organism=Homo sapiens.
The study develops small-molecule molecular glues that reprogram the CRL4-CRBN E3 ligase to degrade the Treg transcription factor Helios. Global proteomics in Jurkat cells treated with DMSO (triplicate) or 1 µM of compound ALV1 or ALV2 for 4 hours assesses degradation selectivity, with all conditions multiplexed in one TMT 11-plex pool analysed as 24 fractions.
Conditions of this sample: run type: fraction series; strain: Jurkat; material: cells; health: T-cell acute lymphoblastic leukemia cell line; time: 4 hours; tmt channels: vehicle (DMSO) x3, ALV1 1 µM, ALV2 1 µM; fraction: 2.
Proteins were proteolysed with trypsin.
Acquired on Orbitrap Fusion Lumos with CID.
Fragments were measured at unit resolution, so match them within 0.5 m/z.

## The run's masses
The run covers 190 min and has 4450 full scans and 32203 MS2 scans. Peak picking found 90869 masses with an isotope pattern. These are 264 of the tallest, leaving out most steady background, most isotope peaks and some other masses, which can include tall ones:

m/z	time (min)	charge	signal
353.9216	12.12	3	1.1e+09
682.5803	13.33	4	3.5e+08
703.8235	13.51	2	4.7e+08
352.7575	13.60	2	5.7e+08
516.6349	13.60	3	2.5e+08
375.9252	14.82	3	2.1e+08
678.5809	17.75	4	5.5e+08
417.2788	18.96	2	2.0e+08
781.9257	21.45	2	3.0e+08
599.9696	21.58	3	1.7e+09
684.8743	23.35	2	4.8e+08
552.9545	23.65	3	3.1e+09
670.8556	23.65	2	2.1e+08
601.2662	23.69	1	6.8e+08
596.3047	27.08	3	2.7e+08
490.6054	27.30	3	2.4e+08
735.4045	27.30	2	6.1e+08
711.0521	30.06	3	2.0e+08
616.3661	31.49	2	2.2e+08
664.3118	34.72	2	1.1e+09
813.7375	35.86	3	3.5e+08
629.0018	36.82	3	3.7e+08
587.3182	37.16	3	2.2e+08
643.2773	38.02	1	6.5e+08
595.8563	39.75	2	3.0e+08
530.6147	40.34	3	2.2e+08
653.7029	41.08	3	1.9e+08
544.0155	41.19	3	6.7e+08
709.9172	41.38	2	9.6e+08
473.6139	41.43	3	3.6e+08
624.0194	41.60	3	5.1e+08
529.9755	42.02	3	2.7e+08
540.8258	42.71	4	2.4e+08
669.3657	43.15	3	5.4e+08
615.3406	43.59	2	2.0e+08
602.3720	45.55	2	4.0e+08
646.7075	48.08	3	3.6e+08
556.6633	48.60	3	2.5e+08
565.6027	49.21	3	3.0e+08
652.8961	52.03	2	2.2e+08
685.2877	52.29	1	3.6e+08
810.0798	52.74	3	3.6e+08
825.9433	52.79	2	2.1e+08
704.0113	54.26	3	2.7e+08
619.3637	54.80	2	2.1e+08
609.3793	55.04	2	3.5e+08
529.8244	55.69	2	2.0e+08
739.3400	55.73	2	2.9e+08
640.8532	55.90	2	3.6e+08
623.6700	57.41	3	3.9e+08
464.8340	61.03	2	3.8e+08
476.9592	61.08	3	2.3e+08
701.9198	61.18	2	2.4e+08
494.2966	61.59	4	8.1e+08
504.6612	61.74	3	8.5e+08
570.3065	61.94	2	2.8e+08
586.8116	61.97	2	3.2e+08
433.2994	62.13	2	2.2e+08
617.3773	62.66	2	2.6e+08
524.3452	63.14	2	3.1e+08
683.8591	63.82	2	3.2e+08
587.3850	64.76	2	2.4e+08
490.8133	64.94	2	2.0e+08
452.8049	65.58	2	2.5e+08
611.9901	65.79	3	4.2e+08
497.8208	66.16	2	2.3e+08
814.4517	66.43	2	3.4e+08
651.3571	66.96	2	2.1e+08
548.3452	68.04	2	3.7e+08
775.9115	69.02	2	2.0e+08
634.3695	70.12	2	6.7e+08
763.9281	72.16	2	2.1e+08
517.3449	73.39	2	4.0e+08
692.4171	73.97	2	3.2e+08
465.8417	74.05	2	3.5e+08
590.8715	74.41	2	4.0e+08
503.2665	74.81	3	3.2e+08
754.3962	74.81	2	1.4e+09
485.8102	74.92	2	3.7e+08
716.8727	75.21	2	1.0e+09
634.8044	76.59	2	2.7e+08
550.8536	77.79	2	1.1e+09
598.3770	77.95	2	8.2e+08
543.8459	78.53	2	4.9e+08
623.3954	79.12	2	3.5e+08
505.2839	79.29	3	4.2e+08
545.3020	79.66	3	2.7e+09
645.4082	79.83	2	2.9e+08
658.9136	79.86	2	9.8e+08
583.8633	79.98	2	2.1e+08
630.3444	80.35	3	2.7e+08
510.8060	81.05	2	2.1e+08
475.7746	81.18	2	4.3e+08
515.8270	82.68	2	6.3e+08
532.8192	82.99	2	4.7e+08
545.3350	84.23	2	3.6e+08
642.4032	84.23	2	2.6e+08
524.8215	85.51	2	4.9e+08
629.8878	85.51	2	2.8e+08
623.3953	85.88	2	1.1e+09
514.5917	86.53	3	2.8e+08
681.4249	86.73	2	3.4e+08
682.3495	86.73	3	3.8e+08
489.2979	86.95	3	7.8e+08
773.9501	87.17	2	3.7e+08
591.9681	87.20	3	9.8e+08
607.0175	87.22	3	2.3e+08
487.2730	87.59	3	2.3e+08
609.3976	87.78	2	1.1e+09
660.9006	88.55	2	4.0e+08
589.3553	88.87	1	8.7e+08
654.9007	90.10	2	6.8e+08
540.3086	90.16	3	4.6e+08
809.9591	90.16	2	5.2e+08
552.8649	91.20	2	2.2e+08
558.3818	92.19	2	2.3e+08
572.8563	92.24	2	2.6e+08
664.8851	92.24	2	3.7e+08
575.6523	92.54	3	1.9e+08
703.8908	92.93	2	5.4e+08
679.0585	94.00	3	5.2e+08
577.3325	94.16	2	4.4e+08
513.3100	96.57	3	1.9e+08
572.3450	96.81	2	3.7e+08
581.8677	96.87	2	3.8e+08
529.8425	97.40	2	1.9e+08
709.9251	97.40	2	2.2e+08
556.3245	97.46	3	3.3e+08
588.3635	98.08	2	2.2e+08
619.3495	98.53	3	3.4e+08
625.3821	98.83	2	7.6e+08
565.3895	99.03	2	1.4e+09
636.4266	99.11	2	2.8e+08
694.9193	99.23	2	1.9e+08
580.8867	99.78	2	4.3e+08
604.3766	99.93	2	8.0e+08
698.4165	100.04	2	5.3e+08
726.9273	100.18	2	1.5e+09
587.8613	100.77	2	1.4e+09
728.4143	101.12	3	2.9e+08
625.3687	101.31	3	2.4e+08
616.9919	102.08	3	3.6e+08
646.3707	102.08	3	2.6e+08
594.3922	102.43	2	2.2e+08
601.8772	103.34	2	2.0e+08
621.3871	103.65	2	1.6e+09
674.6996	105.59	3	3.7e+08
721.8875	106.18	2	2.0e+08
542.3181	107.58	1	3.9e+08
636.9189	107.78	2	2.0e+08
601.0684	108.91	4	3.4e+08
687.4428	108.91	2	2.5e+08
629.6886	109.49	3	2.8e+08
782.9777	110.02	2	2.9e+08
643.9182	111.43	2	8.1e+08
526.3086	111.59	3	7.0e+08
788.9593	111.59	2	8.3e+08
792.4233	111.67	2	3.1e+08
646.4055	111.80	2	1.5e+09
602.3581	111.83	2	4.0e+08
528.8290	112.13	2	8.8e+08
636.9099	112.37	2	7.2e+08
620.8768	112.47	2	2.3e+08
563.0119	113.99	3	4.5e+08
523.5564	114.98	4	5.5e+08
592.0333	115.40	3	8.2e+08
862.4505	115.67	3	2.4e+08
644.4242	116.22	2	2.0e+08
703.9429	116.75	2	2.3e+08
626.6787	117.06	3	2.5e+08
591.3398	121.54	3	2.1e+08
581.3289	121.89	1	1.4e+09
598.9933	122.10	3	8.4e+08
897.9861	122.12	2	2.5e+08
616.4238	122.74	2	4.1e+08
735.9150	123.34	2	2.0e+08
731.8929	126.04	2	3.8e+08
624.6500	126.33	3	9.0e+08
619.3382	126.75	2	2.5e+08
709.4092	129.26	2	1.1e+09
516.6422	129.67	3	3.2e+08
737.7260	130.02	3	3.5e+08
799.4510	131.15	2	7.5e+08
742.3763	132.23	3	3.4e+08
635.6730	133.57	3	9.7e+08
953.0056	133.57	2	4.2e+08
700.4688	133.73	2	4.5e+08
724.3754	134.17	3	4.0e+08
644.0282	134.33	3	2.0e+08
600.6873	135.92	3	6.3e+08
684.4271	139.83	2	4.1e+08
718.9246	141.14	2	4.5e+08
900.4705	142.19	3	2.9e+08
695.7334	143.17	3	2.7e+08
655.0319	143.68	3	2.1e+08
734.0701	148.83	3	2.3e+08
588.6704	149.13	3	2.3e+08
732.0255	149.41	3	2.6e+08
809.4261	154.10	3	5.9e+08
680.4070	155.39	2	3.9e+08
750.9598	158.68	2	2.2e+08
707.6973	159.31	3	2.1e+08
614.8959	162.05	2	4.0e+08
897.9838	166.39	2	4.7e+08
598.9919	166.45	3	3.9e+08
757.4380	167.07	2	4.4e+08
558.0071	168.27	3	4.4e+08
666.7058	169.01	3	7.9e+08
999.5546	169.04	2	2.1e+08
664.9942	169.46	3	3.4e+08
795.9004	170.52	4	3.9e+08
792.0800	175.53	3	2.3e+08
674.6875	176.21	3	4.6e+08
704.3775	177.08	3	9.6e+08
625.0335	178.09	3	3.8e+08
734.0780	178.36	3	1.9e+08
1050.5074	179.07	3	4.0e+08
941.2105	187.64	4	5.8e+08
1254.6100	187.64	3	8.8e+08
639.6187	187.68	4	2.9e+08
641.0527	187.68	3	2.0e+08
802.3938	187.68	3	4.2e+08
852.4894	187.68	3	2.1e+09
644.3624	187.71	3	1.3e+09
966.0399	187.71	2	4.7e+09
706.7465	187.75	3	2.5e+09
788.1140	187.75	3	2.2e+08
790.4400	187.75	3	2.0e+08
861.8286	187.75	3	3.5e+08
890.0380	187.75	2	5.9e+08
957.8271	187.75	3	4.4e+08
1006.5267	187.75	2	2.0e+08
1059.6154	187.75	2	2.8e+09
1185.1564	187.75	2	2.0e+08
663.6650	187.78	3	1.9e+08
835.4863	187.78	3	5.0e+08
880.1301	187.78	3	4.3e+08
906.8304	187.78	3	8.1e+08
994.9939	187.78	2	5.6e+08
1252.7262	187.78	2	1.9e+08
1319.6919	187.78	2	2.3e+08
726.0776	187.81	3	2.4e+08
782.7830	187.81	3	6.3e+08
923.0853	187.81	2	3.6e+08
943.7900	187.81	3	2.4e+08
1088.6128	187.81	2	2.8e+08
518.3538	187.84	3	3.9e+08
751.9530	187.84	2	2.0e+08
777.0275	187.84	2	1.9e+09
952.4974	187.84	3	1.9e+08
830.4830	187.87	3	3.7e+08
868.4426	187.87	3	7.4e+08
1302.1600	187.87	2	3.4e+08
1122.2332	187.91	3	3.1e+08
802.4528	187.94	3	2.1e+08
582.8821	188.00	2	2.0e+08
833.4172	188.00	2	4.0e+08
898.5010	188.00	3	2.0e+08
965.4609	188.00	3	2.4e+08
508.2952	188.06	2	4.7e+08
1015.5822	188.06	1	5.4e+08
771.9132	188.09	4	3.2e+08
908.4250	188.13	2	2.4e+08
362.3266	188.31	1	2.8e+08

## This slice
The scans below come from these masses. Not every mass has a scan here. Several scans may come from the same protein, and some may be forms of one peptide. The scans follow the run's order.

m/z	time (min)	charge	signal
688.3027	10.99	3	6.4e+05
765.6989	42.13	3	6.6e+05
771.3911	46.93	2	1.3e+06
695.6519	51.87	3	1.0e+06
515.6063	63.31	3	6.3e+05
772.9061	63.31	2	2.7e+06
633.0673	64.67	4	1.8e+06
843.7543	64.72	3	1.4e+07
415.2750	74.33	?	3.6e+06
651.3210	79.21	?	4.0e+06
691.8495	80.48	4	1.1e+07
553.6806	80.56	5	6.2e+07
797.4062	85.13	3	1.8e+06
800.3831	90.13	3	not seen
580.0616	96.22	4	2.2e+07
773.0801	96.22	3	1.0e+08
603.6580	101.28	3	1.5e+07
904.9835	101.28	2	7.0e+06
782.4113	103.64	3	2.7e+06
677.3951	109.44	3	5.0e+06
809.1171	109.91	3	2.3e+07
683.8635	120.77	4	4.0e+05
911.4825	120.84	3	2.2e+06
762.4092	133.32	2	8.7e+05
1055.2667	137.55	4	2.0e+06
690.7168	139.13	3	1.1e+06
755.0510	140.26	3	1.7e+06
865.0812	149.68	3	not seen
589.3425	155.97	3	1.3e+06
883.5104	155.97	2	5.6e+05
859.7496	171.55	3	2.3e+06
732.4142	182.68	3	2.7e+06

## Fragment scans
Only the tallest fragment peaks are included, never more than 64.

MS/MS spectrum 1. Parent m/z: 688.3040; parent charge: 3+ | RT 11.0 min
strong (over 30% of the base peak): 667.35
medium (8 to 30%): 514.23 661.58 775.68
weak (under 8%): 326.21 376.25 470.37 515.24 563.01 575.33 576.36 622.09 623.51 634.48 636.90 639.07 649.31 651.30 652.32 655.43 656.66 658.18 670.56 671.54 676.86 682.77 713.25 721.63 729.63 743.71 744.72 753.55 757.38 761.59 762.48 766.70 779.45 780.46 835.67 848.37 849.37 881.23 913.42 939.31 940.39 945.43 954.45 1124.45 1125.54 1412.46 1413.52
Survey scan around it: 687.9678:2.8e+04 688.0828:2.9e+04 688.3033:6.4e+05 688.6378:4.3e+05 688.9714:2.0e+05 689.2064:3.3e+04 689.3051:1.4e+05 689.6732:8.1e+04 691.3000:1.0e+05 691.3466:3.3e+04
Peak identities: y4 = 514.23; y5 +H = 651.30; y7++ +C(+57.02)Q = 470.37; b3 +(+229.16)-SEE = 575.33; b5 +LC(+57.02) = 848.37; b10++ = 775.68; y4 isotope = 515.24
Sequence: (+229.16)-SEELC(+57.02)M(+15.99)EC(+57.02)QHPNQR, probability 99%

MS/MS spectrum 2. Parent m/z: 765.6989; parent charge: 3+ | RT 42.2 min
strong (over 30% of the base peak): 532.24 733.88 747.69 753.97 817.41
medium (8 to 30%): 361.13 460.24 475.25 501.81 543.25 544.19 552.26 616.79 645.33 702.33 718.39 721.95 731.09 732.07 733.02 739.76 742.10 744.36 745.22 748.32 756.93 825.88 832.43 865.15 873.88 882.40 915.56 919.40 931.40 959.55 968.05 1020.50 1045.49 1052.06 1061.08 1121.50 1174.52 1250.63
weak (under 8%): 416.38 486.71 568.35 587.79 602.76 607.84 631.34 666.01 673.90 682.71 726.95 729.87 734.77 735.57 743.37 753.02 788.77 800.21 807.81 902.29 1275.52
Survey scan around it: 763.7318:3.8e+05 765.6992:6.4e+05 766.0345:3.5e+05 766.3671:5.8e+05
Peak identities: y2 +WR = 361.13; y3 +N = 475.25; y4 +G = 532.24; y5 +L = 645.33; y6 +G = 702.33; y7 +N(+0.98) = 817.41; y8 +N = 931.40; y9 +N = 1045.49; y10 +E = 1174.52; y10++ = 587.79; y11 +T = 1275.52; b2 +(+229.16)-SV = 416.38; b4 +QS = 631.34; b5 +S = 718.39; b6 +N = 832.43; b7 +S = 919.40; b8 +T = 1020.50; b9 +T = 1121.50; b10 +E = 1250.63; b12++ +NN = 739.76; b14++ +N(+0.98)G = 825.88; b15++ +L = 882.40; b17++ +GN = 968.05; b18++ +W = 1061.08; b9-H2O++ = 552.26; b10-H2O++ = 616.79; b11-H2O++ = 673.90; b18-H2O++ = 1052.06
Sequence: (+229.16)-SVQSSNSTTENNN(+0.98)GLGNWR, probability 98%

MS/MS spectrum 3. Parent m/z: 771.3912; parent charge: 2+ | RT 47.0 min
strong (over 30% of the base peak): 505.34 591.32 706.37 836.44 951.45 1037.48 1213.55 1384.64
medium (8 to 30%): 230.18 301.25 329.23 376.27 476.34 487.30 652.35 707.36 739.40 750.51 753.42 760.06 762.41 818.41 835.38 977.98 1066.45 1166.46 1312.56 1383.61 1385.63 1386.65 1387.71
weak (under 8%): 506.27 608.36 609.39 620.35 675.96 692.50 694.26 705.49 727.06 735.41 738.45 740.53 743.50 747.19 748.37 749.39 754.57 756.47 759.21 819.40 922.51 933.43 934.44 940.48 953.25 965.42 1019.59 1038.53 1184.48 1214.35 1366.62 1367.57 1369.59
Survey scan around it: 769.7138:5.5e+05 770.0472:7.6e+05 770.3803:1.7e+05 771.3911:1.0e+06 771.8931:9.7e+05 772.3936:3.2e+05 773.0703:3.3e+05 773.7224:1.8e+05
Peak identities: y1 +K(+229.16) = 376.27; y2 +E = 505.34; y3 +D = 620.35; y4 +S = 707.36; y5 +E = 836.44; y6 +D = 951.45; y7 +D = 1066.45; y8 +F = 1213.55; b1 +(+229.16)-V = 329.23; b2 +F = 476.34; b3 +D = 591.32; b4 +D = 706.37; b5 +E = 835.38; b6 +S = 922.51; b7 +D = 1037.48; b8 +E = 1166.46; y2-H2O = 487.30; y5-H2O = 818.41; y6-H2O = 933.43; b7-H2O = 1019.59; a1 = 301.25; parent-H2O++ = 762.41; y2 isotope = 506.27; b7 isotope = 1038.53
Sequence: (+229.16)-VFDDESDEK(+229.16), probability 99%

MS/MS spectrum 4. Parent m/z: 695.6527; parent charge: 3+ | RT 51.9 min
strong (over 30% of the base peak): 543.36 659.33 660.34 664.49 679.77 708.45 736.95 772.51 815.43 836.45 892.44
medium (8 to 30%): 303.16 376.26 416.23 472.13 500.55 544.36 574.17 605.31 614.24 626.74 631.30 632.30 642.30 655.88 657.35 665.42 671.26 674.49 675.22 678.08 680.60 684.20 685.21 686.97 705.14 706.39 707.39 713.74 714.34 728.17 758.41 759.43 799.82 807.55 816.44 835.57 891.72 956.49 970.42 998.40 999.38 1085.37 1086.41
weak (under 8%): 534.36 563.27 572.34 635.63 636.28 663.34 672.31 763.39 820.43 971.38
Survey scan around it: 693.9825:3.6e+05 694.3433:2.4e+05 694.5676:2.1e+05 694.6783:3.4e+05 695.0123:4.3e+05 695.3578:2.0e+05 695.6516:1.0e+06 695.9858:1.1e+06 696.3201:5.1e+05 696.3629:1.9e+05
Peak identities: y2 +QR = 303.16; y3 +L = 416.23; y5 +DQ = 659.33; y6 +V = 758.41; y7 +G = 815.43; y8++ +Q = 472.13; b3 +(+229.16)-DME = 605.31; b6 +SDY = 970.42; b7 +S(+27.99) = 1085.37; b7++ = 543.36; b9++ +GQ = 635.63; b10++ +G = 664.49; b11++ +V = 713.74; b13++ +DQ = 835.57; y5-NH3 = 642.30; b6 isotope = 971.38
Sequence: (+229.16)-DMESDYS(+27.99)GQGVDQLQR, probability 75%; or (+229.16)-DMES(+27.99)DYSGQGVDQLQR, probability 10%
Positional isomers that this scan does not fully resolve.

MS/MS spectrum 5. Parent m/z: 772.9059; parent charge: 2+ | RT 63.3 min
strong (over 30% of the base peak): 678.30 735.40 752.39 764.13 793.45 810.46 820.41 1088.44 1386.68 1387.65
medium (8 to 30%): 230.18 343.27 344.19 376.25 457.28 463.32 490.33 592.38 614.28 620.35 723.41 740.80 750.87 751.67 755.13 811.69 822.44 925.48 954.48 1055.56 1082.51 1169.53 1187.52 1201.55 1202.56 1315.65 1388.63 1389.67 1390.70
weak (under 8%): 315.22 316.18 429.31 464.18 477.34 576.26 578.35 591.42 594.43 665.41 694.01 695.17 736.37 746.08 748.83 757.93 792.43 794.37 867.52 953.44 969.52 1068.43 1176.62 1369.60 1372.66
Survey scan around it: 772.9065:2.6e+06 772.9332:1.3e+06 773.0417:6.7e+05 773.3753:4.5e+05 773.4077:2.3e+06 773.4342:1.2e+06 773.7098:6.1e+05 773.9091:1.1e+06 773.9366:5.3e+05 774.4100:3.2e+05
Peak identities: y1 +K(+229.16) = 376.25; y2 +S = 463.32; y4 +ME = 723.41; y5 +S = 810.46; y6 +D = 925.48; y7 +Y = 1088.44; y8 +L = 1201.55; b1 +(+229.16)-N = 344.19; b2 +L = 457.28; b3 +Y = 620.35; b4 +D = 735.40; b5 +S = 822.44; b6 +M = 953.44; b7 +E = 1082.51; b8 +S = 1169.53; y5-H2O = 792.43; a2 = 429.31; y3 or a3 = 592.38; parent-H2O++ = 764.13; y2 isotope = 464.18; b4 isotope = 736.37
Sequence: (+229.16)-NLYDSMESK(+229.16), probability 99%

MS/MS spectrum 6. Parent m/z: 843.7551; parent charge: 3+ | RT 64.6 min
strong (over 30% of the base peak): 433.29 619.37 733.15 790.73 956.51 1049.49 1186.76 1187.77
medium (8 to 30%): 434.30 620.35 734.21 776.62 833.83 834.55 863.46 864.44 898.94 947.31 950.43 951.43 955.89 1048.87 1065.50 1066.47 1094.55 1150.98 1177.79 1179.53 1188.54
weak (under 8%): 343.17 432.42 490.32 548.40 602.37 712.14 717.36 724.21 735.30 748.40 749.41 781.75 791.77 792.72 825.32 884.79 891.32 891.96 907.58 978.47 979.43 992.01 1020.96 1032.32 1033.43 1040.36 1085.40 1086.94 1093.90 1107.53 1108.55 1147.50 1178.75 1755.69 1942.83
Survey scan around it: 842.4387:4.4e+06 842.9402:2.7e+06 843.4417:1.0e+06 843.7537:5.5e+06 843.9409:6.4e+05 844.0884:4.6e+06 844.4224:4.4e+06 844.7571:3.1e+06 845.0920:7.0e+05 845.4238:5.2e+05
Peak identities: y2 +GK(+229.16) = 433.29; y3 +D = 548.40; y6 +EDA = 863.46; y6++ = 432.42; y7 +D = 978.47; y8 +E = 1107.53; y9++ +K(+229.16) = 733.15; y10++ +D = 790.73; y12++ +SD = 891.32; y14++ +EE = 1020.96; y15++ +F = 1093.90; b1 +(+229.16)-L = 343.17; b2 +F = 490.32; b4 +EE = 748.40; b6 +SD = 950.43; b7 +D = 1065.50; b8++ +K(+229.16) = 712.14; b9++ +E = 776.62; b10++ +D = 833.83; b14++ = 1048.87; y5-NH3 = 717.36; y4 or b3 = 619.37; y13++ or b12++ = 955.89; y2 isotope = 434.30; y6 isotope = 864.44; b6 isotope = 951.43; y7 isotope = 979.43
Sequence: (+229.16)-LFEESDDK(+229.16)EDEDADGK(+229.16), probability 99%

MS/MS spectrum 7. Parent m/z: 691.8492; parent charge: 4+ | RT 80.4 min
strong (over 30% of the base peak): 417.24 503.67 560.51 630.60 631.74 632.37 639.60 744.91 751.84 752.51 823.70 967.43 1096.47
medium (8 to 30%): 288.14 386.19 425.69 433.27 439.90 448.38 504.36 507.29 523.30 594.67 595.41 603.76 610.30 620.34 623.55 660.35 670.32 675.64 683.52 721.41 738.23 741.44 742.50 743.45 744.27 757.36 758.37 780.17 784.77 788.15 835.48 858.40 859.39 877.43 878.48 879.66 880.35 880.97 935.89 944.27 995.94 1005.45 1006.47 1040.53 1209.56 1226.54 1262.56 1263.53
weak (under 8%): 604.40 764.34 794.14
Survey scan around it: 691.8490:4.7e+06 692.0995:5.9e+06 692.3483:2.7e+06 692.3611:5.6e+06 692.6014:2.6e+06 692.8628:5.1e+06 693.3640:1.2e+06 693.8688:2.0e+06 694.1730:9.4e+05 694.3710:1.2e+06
Peak identities: y3 +PNR = 386.19; y4 +H = 523.30; y5 +S = 610.30; y6 +F = 757.36; y7 +T = 858.40; y8 +F = 1005.45; y10 +PC(+57.02) = 1262.56; y12++ +PQ = 744.27; y13++ +A = 780.17; y14++ +S = 823.70; y16++ +QL = 944.27; y17+++ +H = 675.64; b4 = 741.44; b5++ +H = 439.90; b7++ +QL = 560.51; b8++ +S = 603.76; b9++ +A = 639.60; b11++ +PQ = 751.84; b18+++ = 794.14; b6++ or y8++ = 503.67; b13++ or y15++ = 880.35; b4 isotope = 742.50; y6 isotope = 758.37; y7 isotope = 859.39
Sequence: (+229.16)-LHNFHQLSAPQPC(+57.02)FTFSHPNR, probability 99%

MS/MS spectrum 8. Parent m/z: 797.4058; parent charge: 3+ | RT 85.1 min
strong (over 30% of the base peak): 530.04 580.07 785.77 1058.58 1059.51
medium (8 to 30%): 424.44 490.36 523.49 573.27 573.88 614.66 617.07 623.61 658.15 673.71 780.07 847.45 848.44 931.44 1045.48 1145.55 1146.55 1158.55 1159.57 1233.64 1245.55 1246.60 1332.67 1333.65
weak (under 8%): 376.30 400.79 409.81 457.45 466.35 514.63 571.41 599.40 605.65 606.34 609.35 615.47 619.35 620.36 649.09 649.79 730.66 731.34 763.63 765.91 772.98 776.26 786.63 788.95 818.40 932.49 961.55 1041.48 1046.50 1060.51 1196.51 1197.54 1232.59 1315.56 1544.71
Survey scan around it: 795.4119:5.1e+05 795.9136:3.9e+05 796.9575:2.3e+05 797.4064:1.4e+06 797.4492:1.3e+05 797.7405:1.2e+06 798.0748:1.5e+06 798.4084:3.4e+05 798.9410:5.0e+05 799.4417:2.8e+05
Peak identities: y1 +K(+229.16) = 376.30; y2 +N = 490.36; y3 +E = 619.35; y5 +PM = 847.45; y5++ = 424.44; y6 +N = 961.55; y7 +P = 1058.58; y7++ = 530.04; y8 +S = 1145.55; y8++ = 573.27; y9 +S = 1232.59; y9++ = 617.07; y10++ +L = 673.71; b5 = 731.34; b6 +S = 818.40; b7 +L = 931.44; b8 +N = 1045.48; b8++ = 523.49; b9 +L = 1158.55; b9++ = 580.07; b10 +S = 1245.55; b10++ = 623.61; b11 +S = 1332.67; y7-NH3 = 1041.48; b11-NH3 = 1315.56; y3 isotope = 620.36; y5 isotope = 848.44; b7 isotope = 932.49; b8 isotope = 1046.50
Sequence: (+229.16)-N(+0.98)GNTNSLNLSSPNPMENK(+229.16), probability 75%; or (+229.16)-NGN(+0.98)TNSLNLSSPNPMENK(+229.16), probability 15%; or (+229.16)-NGNTN(+0.98)SLNLSSPNPMENK(+229.16), probability 10%
Positional isomers that this scan does not fully resolve.

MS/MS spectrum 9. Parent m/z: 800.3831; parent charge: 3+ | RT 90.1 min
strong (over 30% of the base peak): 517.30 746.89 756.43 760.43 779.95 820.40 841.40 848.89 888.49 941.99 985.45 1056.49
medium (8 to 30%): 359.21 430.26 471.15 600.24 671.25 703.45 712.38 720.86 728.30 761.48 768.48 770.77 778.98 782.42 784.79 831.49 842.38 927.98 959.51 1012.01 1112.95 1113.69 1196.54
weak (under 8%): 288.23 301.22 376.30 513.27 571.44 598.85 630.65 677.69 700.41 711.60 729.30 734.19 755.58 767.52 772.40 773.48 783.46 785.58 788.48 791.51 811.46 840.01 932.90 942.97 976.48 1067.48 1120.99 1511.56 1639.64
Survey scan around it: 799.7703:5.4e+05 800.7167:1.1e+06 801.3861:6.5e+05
Peak identities: y2 +LR = 288.23; y3 +A = 359.21; y4 +A = 430.26; y5 +S = 517.30; y6 +W = 703.45; y7 +G = 760.43; y8 +A = 831.49; y9 +G = 888.49; y10 +A = 959.51; y15++ = 779.95; b1 +(+229.16)-A = 301.22; b3 +PD = 513.27; b5 +AQ = 712.38; b6 +E = 841.40; b8 +PE = 1067.48; b9 +E = 1196.54; b11++ +DE = 720.86; b12 +A = 1511.56; b12++ = 756.43; b13++ +G = 784.79; b14 +A = 1639.64; b14++ = 820.40; b15++ +G = 848.89; b16++ +W = 941.99; b17++ +S = 985.45; b19++ +AA = 1056.49; b20++ +L = 1112.95; y15-H2O++ = 770.77; b14-H2O++ = 811.46; b15-H2O++ = 840.01; b16-H2O++ = 932.90; b17-H2O++ = 976.48; b18-H2O++ = 1012.01; y7 isotope = 761.48; b6 isotope = 842.38
Sequence: (+229.16)-APDAQEPEEDEAGAGWSAALR, probability 99%

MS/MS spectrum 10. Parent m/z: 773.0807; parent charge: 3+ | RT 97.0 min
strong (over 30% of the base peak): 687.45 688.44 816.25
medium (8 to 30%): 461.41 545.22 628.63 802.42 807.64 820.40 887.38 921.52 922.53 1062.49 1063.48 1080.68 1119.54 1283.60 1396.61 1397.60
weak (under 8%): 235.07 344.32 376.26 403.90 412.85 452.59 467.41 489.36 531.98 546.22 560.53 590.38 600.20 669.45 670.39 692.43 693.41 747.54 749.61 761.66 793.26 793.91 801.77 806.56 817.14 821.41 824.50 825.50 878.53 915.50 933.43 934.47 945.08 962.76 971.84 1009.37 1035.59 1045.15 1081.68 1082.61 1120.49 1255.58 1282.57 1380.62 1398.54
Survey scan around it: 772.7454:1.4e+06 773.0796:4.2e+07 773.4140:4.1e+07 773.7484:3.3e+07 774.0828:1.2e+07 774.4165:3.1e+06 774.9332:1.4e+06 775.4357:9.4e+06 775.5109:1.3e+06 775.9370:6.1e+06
Peak identities: y1 +K(+229.16) = 376.26; y2 +I = 489.36; y3 +T = 590.38; y4 +P = 687.45; y4++ = 344.32; y5 +H = 824.50; y6 +P = 921.52; y6++ = 461.41; y7 +N = 1035.59; y9 +GY = 1255.58; y9++ = 628.63; y11++ +IE = 749.61; y13++ +FQ = 887.38; b3 +(+229.16)-AED = 545.22; b4 +F = 692.43; b5 +Q = 820.40; b6 +I = 933.43; b7 +E = 1062.49; b8 +G = 1119.54; b9 +Y = 1282.57; b10 +N = 1396.61; b11++ +P = 747.54; b12++ +H = 816.25; y4-H2O = 669.45; y5-H2O = 806.56; b5-H2O = 802.42; b3 isotope = 546.22; y4 isotope = 688.44; b4 isotope = 693.41; b5 isotope = 821.41; y5 isotope = 825.50; y6 isotope = 922.53; b7 isotope = 1063.48; b8 isotope = 1120.49
Sequence: (+229.16)-AEDFQIEGYNPHPTIK(+229.16), probability 99%

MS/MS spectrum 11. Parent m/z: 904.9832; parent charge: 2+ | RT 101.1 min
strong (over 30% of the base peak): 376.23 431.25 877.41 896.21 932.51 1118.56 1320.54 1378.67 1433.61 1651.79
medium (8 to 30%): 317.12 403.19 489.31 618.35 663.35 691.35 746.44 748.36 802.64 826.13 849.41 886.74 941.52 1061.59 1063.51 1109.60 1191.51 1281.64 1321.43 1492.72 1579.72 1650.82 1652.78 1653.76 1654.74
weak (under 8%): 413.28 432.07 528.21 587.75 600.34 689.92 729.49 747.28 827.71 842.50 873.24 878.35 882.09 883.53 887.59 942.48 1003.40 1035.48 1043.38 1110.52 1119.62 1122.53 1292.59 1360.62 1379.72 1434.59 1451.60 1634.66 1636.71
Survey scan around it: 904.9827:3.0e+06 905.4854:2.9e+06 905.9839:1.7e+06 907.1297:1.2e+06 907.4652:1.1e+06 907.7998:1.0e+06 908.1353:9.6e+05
Peak identities: y1 +K(+229.16) = 376.23; y2 +I = 489.31; y3 +E = 618.35; y4 +Q = 746.44; y5 +W = 932.51; y6 +E = 1061.59; y7 +G = 1118.56; y8 +Y = 1281.64; y9 +P = 1378.67; y9++ = 689.92; y10 +N = 1492.72; b1 +(+229.16)-S = 317.12; b2 +N = 431.25; b3 +P = 528.21; b4 +Y = 691.35; b5 +G = 748.36; b6 +E = 877.41; b7 +W = 1063.51; b8 +Q = 1191.51; b9 +E = 1320.54; b10 +I = 1433.61; y3-H2O = 600.34; y4-NH3 = 729.49; y6-H2O = 1043.38; y9-H2O = 1360.62; b2-H2O = 413.28; a2 = 403.19; a4 = 663.35; a6 = 849.41; a7 = 1035.48; a9 = 1292.59; parent-H2O++ = 896.21; b2 isotope = 432.07; y4 isotope = 747.28; b6 isotope = 878.35; y7 isotope = 1119.62; b9 isotope = 1321.43; y9 isotope = 1379.72; b10 isotope = 1434.59
Sequence: (+229.16)-SNPYGEWQEIK(+229.16), probability 99%

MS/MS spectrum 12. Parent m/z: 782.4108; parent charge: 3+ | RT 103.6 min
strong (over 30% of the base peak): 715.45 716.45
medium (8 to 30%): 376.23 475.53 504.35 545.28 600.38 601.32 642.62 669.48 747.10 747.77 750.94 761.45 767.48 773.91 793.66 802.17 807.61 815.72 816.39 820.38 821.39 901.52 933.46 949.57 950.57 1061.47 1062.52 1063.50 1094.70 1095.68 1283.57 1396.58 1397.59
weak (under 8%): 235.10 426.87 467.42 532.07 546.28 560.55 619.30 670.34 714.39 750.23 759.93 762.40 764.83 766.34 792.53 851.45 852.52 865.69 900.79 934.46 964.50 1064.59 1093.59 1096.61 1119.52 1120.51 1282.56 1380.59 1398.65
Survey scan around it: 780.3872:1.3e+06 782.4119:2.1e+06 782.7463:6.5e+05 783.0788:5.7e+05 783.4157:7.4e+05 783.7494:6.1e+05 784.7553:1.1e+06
Relative to scan 10, this peptide measures about 27.99 Da heavier. Shared peaks include that scan's b5, b6, b8, b9, b10, b11++, b12++ and y1. Moved by the same mass, divided by the ion's charge: scan 10's y4 to 715.45, y5 to 852.52, y6 to 949.57, y6++ to 475.53, y9 to 1283.57.
Peak identities: y1 +K(+229.16) = 376.23; y4 +PT(+27.99)I = 715.45; y5 +H = 852.52; y5++ = 426.87; y6 +P = 949.57; y6++ = 475.53; y9 +GYN = 1283.57; y9++ = 642.62; b3 +(+229.16)-AED = 545.28; b5 +FQ = 820.38; b6 +I = 933.46; b8 +EG = 1119.52; b8++ = 560.55; b9 +Y = 1282.56; b10 +N = 1396.58; b11++ +P = 747.77; b12++ +H = 816.39; y3-H2O = 600.38; y3-NH3 or y13+++ = 601.32; b3 isotope = 546.28; y4 isotope = 716.45; b5 isotope = 821.39; b6 isotope = 934.46; y6 isotope = 950.57
Sequence: (+229.16)-AEDFQIEGYNPHPT(+27.99)IK(+229.16), probability 85%

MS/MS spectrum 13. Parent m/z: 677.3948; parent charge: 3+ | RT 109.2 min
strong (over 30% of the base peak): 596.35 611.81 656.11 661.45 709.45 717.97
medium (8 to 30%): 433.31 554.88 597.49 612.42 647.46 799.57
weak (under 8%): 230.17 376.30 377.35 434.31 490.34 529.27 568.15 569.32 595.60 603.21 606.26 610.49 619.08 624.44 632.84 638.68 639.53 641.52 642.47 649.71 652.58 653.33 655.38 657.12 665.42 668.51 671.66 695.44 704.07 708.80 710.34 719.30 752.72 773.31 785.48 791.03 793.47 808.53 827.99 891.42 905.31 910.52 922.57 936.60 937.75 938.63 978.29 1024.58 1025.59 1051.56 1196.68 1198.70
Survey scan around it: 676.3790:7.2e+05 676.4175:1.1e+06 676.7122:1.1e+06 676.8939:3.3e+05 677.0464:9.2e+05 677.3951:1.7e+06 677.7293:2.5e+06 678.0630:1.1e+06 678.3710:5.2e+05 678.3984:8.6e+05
Peak identities: y1 +K(+229.16) = 376.30; y2 +G = 433.31; y3 +Y = 596.35; y4 +I = 709.45; y5 +V = 808.53; y6 +N = 922.57; y7 +E = 1051.56; b3 +(+229.16)-ILL = 569.32; b5 +SH = 793.47; b7++ +GE = 490.34; b8++ +E = 554.88; b9++ +N = 611.81; b10++ +V = 661.45; b11++ +I = 717.97; b12++ +Y = 799.57; b13++ +G = 827.99; y1 isotope = 377.35; y2 isotope = 434.31; y3 isotope = 597.49; y4 isotope = 710.34
Sequence: (+229.16)-ILLSHGEENVIYGK(+229.16), probability 99%

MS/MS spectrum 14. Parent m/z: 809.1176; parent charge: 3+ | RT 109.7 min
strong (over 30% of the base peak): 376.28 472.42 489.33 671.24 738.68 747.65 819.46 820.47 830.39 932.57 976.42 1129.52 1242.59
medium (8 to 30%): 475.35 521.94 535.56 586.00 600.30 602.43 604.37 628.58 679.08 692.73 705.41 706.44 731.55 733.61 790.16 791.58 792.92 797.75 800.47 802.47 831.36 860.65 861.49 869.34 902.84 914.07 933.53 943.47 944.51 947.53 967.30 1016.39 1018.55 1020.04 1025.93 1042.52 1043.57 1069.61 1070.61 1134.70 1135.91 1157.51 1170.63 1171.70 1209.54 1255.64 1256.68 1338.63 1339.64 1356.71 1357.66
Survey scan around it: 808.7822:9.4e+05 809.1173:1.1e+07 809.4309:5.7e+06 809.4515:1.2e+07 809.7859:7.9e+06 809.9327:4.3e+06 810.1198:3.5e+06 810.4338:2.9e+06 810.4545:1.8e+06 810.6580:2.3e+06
Peak identities: y1 +K(+229.16) = 376.28; y2 +V = 475.35; y3 +E = 604.37; y4 +T = 705.41; y5 +N = 819.46; y6 +L = 932.57; y7 +H = 1069.61; y8 +T = 1170.63; y8++ = 586.00; y10++ +NV = 692.73; y16++ = 1020.04; b4 = 600.30; b6 +TE = 830.39; b7 +L = 943.47; b7++ = 472.42; b8 +V = 1042.52; b10 +NV = 1255.64; b10++ = 628.58; b11 +T = 1356.71; b11++ = 679.08; b12++ +H = 747.65; b16++ = 976.42; y4 isotope = 706.44; y5 isotope = 820.47; b6 isotope = 831.36; y6 isotope = 933.53; b7 isotope = 944.51
Sequence: (+229.16)-SAPDTELVNVTHLNTEVK(+229.16), probability 99%

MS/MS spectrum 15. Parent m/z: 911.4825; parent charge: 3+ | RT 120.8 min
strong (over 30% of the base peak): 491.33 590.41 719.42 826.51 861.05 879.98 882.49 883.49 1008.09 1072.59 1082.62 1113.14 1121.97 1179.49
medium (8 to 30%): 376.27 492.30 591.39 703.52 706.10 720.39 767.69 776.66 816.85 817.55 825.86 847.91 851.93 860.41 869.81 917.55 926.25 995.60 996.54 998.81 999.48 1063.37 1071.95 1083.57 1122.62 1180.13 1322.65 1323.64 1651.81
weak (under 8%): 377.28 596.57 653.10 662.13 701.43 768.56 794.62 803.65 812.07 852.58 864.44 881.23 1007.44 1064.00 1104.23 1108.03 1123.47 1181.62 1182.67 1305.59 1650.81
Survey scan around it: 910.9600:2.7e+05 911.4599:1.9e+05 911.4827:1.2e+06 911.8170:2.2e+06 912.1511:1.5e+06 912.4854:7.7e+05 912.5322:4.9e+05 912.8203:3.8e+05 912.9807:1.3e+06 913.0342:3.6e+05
Peak identities: y1 +K(+229.16) = 376.27; y2 +D = 491.33; y3 +V = 590.41; y4 +E = 719.42; y5 +Y = 882.49; y6 +I = 995.60; y7 +S = 1082.62; y8 +V = 1181.62; y10++ +TQ = 706.10; b10 = 1122.62; b12 +SI = 1322.65; b12++ = 662.13; b14++ +TQ = 776.66; b15 +V = 1650.81; b15++ = 825.86; b16++ +S = 869.81; b17++ +I = 926.25; b18++ +Y = 1007.44; b19++ +E = 1071.95; b20++ +V = 1121.97; b21++ +D = 1179.49; y4-H2O = 701.43; y5-H2O = 864.44; b12-NH3 = 1305.59; b13-H2O++ = 703.52; b14-H2O++ = 767.69; b16-H2O++ = 860.41; b18-H2O++ = 998.81; y1 isotope = 377.28; y2 isotope = 492.30; y3 isotope = 591.39; y4 isotope = 720.39; y5 isotope = 883.49; y6 isotope = 996.54; y7 isotope = 1083.57; b10 isotope = 1123.47; y8 isotope = 1182.67
Sequence: NTALETLHQNSITQVSIYEVDK(+229.16), probability 99%

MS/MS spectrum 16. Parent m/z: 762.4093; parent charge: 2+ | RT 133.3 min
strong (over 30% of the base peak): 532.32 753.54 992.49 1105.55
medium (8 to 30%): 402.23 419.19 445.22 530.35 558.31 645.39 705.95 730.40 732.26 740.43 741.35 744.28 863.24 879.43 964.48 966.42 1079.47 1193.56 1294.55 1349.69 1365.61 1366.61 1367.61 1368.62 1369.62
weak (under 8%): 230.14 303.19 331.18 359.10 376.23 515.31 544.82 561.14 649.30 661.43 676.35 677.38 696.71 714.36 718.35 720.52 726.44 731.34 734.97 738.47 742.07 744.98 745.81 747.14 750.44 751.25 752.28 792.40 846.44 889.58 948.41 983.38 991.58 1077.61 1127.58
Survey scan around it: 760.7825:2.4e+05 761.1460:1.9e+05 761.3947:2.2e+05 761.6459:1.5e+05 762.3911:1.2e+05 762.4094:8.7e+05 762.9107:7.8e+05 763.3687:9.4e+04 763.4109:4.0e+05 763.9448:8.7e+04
Peak identities: y3 +PFR = 419.19; y4 +L = 532.32; y5 +E = 661.43; y6 +M = 792.40; y7 +S = 879.43; y8 +S = 966.42; y9 +L = 1079.47; y10 +N = 1193.56; b1 +(+229.16)-T = 331.18; b2 +N = 445.22; b3 +L = 558.31; b4 +S = 645.39; b5 +S = 732.26; b7 +ME = 992.49; b8 +L = 1105.55; b10 +PF = 1349.69; y3-NH3 = 402.23; y4-NH3 = 515.31; y8-H2O = 948.41; b5-H2O = 714.36; b6-NH3 = 846.44; a1 = 303.19; a3 = 530.35; a7 = 964.48; a8 = 1077.61; parent-H2O++ = 753.54
Sequence: (+229.16)-TNLSSMELPFR, probability 99%

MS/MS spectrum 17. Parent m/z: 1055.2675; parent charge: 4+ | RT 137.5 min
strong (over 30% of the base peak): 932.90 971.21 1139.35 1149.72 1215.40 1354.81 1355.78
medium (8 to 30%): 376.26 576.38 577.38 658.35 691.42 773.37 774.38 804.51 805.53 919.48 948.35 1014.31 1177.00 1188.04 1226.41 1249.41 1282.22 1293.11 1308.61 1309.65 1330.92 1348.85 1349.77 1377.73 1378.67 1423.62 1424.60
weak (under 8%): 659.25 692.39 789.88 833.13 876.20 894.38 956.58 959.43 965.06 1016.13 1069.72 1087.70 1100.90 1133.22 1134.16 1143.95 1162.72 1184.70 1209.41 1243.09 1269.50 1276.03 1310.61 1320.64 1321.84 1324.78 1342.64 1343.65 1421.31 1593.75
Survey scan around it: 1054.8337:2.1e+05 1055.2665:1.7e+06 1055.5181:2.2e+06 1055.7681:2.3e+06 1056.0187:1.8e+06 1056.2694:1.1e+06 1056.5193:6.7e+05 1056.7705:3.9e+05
Peak identities: y1 +K(+229.16) = 376.26; y3 +TV = 576.38; y4 +D = 691.42; y5 +I = 804.51; y6 +D = 919.48; y9 +EEM = 1308.61; y10 +D = 1423.62; y18++ = 1421.31; y23+++ = 1149.72; b4 = 658.35; b5 +D = 773.37; b6 +W = 959.43; b12 = 1593.75; b18+++ = 932.90; b19+++ +D = 971.21; y17++ or b10 = 1377.73; y3 isotope = 577.38; b4 isotope = 659.25; y4 isotope = 692.39; b5 isotope = 774.38; y5 isotope = 805.53; y9 isotope = 1309.65; y10 isotope = 1424.60
Sequence: (+229.16)-LAEDDWTGMESEEENK(+229.16)K(+229.16)DDEEMDIDTVK(+229.16), probability 99%

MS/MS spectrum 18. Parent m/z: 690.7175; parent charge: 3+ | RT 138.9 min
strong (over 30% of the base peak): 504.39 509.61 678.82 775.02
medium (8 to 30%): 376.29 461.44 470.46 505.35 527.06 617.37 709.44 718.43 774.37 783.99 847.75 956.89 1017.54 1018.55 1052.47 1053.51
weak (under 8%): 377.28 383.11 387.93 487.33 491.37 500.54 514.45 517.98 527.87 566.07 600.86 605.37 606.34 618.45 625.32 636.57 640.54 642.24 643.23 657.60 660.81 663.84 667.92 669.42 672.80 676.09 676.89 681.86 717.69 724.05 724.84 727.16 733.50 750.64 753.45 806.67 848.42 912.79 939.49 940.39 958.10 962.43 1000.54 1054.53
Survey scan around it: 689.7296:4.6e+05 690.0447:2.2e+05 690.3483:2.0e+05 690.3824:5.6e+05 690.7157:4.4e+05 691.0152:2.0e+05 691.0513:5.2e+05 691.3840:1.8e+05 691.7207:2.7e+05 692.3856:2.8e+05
Peak identities: none made
Sequence: unassigned

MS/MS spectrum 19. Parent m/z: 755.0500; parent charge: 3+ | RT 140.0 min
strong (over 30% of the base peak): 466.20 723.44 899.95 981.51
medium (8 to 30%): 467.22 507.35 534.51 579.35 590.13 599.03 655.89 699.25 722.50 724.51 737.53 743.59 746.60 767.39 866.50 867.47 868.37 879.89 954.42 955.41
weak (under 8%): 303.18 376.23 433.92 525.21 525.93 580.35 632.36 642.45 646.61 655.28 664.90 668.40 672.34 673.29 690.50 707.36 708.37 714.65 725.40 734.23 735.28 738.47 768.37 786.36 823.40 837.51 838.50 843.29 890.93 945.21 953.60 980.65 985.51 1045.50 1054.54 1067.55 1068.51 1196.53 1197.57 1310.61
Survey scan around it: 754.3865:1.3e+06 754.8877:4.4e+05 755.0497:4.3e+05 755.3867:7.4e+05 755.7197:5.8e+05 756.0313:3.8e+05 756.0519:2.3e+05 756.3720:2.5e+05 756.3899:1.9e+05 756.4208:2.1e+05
Peak identities: y2 +QR = 303.18; y3 +Y = 466.20; y4 +L = 579.35; y5 +Q = 707.36; y6 +C(+57.02) = 867.47; y7 +S = 954.42; y10++ +SEL = 642.45; y14++ = 879.89; y15++ +F = 953.60; b3 +(+229.16)-QFY = 668.40; b4 +V = 767.39; b5 +V = 866.50; b6 +N = 980.65; b13++ = 899.95; y8++ or b7++ = 534.51; b8++ or y9++ = 599.03; y11++ or b10++ = 699.25; y3 isotope = 467.22; b4 isotope = 768.37; y6 isotope = 868.37; y7 isotope = 955.41
Sequence: (+229.16)-QFYVVNSELSC(+57.02)QLYQR, probability 99%

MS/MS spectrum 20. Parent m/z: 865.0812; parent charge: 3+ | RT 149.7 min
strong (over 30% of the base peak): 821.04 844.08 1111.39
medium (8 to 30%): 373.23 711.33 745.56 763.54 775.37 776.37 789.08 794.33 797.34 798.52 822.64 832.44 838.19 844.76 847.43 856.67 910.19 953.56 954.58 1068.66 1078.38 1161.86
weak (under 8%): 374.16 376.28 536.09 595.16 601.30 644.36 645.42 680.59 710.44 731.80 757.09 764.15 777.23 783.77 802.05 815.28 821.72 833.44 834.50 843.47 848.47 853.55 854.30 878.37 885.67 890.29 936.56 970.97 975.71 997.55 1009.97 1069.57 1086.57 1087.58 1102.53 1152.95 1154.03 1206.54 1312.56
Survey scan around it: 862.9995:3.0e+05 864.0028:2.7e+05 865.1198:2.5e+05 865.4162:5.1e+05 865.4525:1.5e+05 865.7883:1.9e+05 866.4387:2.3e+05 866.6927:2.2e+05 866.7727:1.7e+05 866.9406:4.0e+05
Peak identities: y5 = 644.36; y7 +LV = 856.67; y8 +P = 953.56; y9 +D = 1068.66; y11 +ED = 1312.56; y15++ = 910.19; b4 = 775.37; b10++ = 763.54; b11++ +D = 821.04; b14++ +PLV = 975.71; y8-NH3 = 936.56; b4 isotope = 776.37; y8 isotope = 954.58; y9 isotope = 1069.57
Sequence: (+229.16)-NM(+15.99)FHPM(+15.99)DFEDDPLVLNEIR, probability 90%

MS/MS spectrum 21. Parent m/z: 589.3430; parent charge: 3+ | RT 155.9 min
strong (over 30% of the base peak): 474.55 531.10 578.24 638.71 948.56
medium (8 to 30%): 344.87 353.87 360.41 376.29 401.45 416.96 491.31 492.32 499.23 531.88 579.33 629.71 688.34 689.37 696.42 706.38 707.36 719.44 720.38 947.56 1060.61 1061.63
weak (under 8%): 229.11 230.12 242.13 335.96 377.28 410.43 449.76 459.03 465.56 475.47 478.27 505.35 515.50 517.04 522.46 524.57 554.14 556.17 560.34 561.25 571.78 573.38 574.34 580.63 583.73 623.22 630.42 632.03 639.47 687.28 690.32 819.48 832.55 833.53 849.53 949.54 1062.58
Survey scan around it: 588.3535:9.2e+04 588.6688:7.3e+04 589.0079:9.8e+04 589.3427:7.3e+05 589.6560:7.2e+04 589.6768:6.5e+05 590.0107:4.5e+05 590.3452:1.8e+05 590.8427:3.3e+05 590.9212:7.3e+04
Peak identities: y1 +K(+229.16) = 376.29; y2 +D = 491.31; y3 +S = 578.24; y4 +Q = 706.38; y4++ = 353.87; y5 +I = 819.48; y5++ = 410.43; b2 +(+229.16)-FT = 478.27; b4 +LQ = 719.44; b4++ = 360.41; b5 +L = 832.55; b5++ = 416.96; b6 +D = 947.56; b6++ = 474.55; b7 +I = 1060.61; b7++ = 531.10; b9++ +QS = 638.71; y3-H2O = 560.34; y4-H2O = 688.34; y5-H2O++ = 401.45; b3-H2O = 573.38; y2 isotope = 492.32; y3 isotope = 579.33
Sequence: (+229.16)-FTLQLDIQSDK(+229.16), probability 99%

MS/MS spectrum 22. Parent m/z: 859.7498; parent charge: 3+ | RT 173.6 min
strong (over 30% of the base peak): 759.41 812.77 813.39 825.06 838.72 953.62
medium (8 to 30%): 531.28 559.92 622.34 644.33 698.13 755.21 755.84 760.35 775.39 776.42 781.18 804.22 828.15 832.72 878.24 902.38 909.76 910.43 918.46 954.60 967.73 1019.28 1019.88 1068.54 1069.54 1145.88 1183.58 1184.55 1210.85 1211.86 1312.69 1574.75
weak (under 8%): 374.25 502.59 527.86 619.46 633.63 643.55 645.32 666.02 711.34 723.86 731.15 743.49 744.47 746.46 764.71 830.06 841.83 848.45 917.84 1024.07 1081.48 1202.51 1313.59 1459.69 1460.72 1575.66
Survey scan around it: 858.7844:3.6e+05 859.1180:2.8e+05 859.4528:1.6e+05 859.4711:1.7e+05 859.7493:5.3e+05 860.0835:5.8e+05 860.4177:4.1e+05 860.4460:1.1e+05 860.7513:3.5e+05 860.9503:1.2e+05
Relative to scan 20, the neutral mass is about 15.99 Da lighter. Recurring here: that scan's y5, y8, y9, y11 and y15++. Shifted by that mass, divided by the ion's charge: that scan's b4 to 759.41, b10++ to 755.21, b11++ to 812.77, b14++ to 967.73.
Peak identities: y4 = 531.28; y5 +L = 644.33; y6 +V = 743.49; y8 +PL = 953.62; y9 +D = 1068.54; y10 +D = 1183.58; y11 +E = 1312.69; y12 +F = 1459.69; y13 +D = 1574.75; y15++ +PM(+15.99) = 909.76; b3 +(+229.16)-NMF = 622.34; b4 +H = 759.41; b7++ +PM(+15.99)D = 559.92; b9++ +FE = 698.13; b10++ +D = 755.21; b11++ +D = 812.77; b13++ +PL = 917.84; b14++ +V = 967.73; b15++ +L = 1024.07; b16++ +N = 1081.48; b17++ +E = 1145.88; b18++ +I = 1202.51; b10-H2O++ = 746.46; y5 isotope = 645.32; y8 isotope = 954.60; y9 isotope = 1069.54; y11 isotope = 1313.59; y12 isotope = 1460.72; y13 isotope = 1575.66
Sequence: (+229.16)-NMFHPM(+15.99)DFEDDPLVLNEIR, probability 90%; or (+229.16)-NM(+15.99)FHPMDFEDDPLVLNEIR, probability 5%
Positional isomers that this scan does not fully resolve.

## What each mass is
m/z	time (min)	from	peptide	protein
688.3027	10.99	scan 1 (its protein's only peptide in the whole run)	(+229.16)-SEELC(+57.02)M(+15.99)EC(+57.02)QHPNQR	TNFAIP3 (rests on one peptide)
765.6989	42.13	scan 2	(+229.16)-SVQSSNSTTENNN(+0.98)GLGNWR	TNRC6B
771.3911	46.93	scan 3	(+229.16)-VFDDESDEK(+229.16)	HTATSF1
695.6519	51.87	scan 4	(+229.16)-DMESDYS(+27.99)GQGVDQLQR (site uncertain)	TYMS
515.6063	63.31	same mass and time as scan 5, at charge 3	(+229.16)-NLYDSMESK(+229.16)	SPDL1
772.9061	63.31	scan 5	(+229.16)-NLYDSMESK(+229.16)	SPDL1
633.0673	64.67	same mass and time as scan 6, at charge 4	(+229.16)-LFEESDDK(+229.16)EDEDADGK(+229.16)	HTATSF1
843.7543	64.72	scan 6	(+229.16)-LFEESDDK(+229.16)EDEDADGK(+229.16)	HTATSF1
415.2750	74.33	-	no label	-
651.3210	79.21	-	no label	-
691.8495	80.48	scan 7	(+229.16)-LHNFHQLSAPQPC(+57.02)FTFSHPNR	PRMT5
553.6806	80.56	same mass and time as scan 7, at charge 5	(+229.16)-LHNFHQLSAPQPC(+57.02)FTFSHPNR	PRMT5
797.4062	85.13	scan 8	(+229.16)-N(+0.98)GNTNSLNLSSPNPMENK(+229.16) (site uncertain)	TNRC6B
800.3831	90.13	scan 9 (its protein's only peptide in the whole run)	(+229.16)-APDAQEPEEDEAGAGWSAALR	PGBD5 (rests on one peptide)
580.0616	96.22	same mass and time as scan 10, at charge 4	(+229.16)-AEDFQIEGYNPHPTIK(+229.16)	TYMS
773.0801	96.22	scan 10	(+229.16)-AEDFQIEGYNPHPTIK(+229.16)	TYMS
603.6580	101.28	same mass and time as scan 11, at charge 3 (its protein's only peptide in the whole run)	(+229.16)-SNPYGEWQEIK(+229.16)	WBP4 (rests on one peptide)
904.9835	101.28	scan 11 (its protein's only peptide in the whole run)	(+229.16)-SNPYGEWQEIK(+229.16)	WBP4 (rests on one peptide)
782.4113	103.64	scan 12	(+229.16)-AEDFQIEGYNPHPT(+27.99)IK(+229.16)	TYMS
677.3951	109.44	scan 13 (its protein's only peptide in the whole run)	(+229.16)-ILLSHGEENVIYGK(+229.16)	CASP7 (rests on one peptide)
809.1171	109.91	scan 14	(+229.16)-SAPDTELVNVTHLNTEVK(+229.16)	CDK12
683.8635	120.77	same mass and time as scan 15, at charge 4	NTALETLHQNSITQVSIYEVDK(+229.16)	ARPC1A
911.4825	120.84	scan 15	NTALETLHQNSITQVSIYEVDK(+229.16)	ARPC1A
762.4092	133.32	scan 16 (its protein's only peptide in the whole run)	(+229.16)-TNLSSMELPFR	NETO2 (rests on one peptide)
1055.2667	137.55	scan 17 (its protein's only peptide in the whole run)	(+229.16)-LAEDDWTGMESEEENK(+229.16)K(+229.16)DDEEMDIDTVK(+229.16)	SNUPN (rests on one peptide)
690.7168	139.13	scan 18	no label	-
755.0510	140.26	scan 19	(+229.16)-QFYVVNSELSC(+57.02)QLYQR	TYMS
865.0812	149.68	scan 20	(+229.16)-NM(+15.99)FHPM(+15.99)DFEDDPLVLNEIR	HTATSF1
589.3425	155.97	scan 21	(+229.16)-FTLQLDIQSDK(+229.16)	USP10
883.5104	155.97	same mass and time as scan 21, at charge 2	(+229.16)-FTLQLDIQSDK(+229.16)	USP10
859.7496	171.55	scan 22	(+229.16)-NMFHPM(+15.99)DFEDDPLVLNEIR (site uncertain)	HTATSF1
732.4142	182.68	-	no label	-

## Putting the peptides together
- Scans 2 and 8: 2 peptides of Trinucleotide repeat-containing gene 6B protein (TNRC6B, Q9UPQ9). These scans cover residues 267-285 and 375-392 of its 1833 residues.
- Scans 3, 6, 20 and 22: 3 peptides of 17S U2 SnRNP complex component HTATSF1 (HTATSF1, O43719). These scans cover residues 270-288, 637-645 and 672-687 of its 755 residues.
- Scans 4, 10, 12 and 19: 3 peptides of Thymidylate synthase (TYMS, P04818). These scans cover residues 148-163, 200-215 and 293-308 of its 313 residues.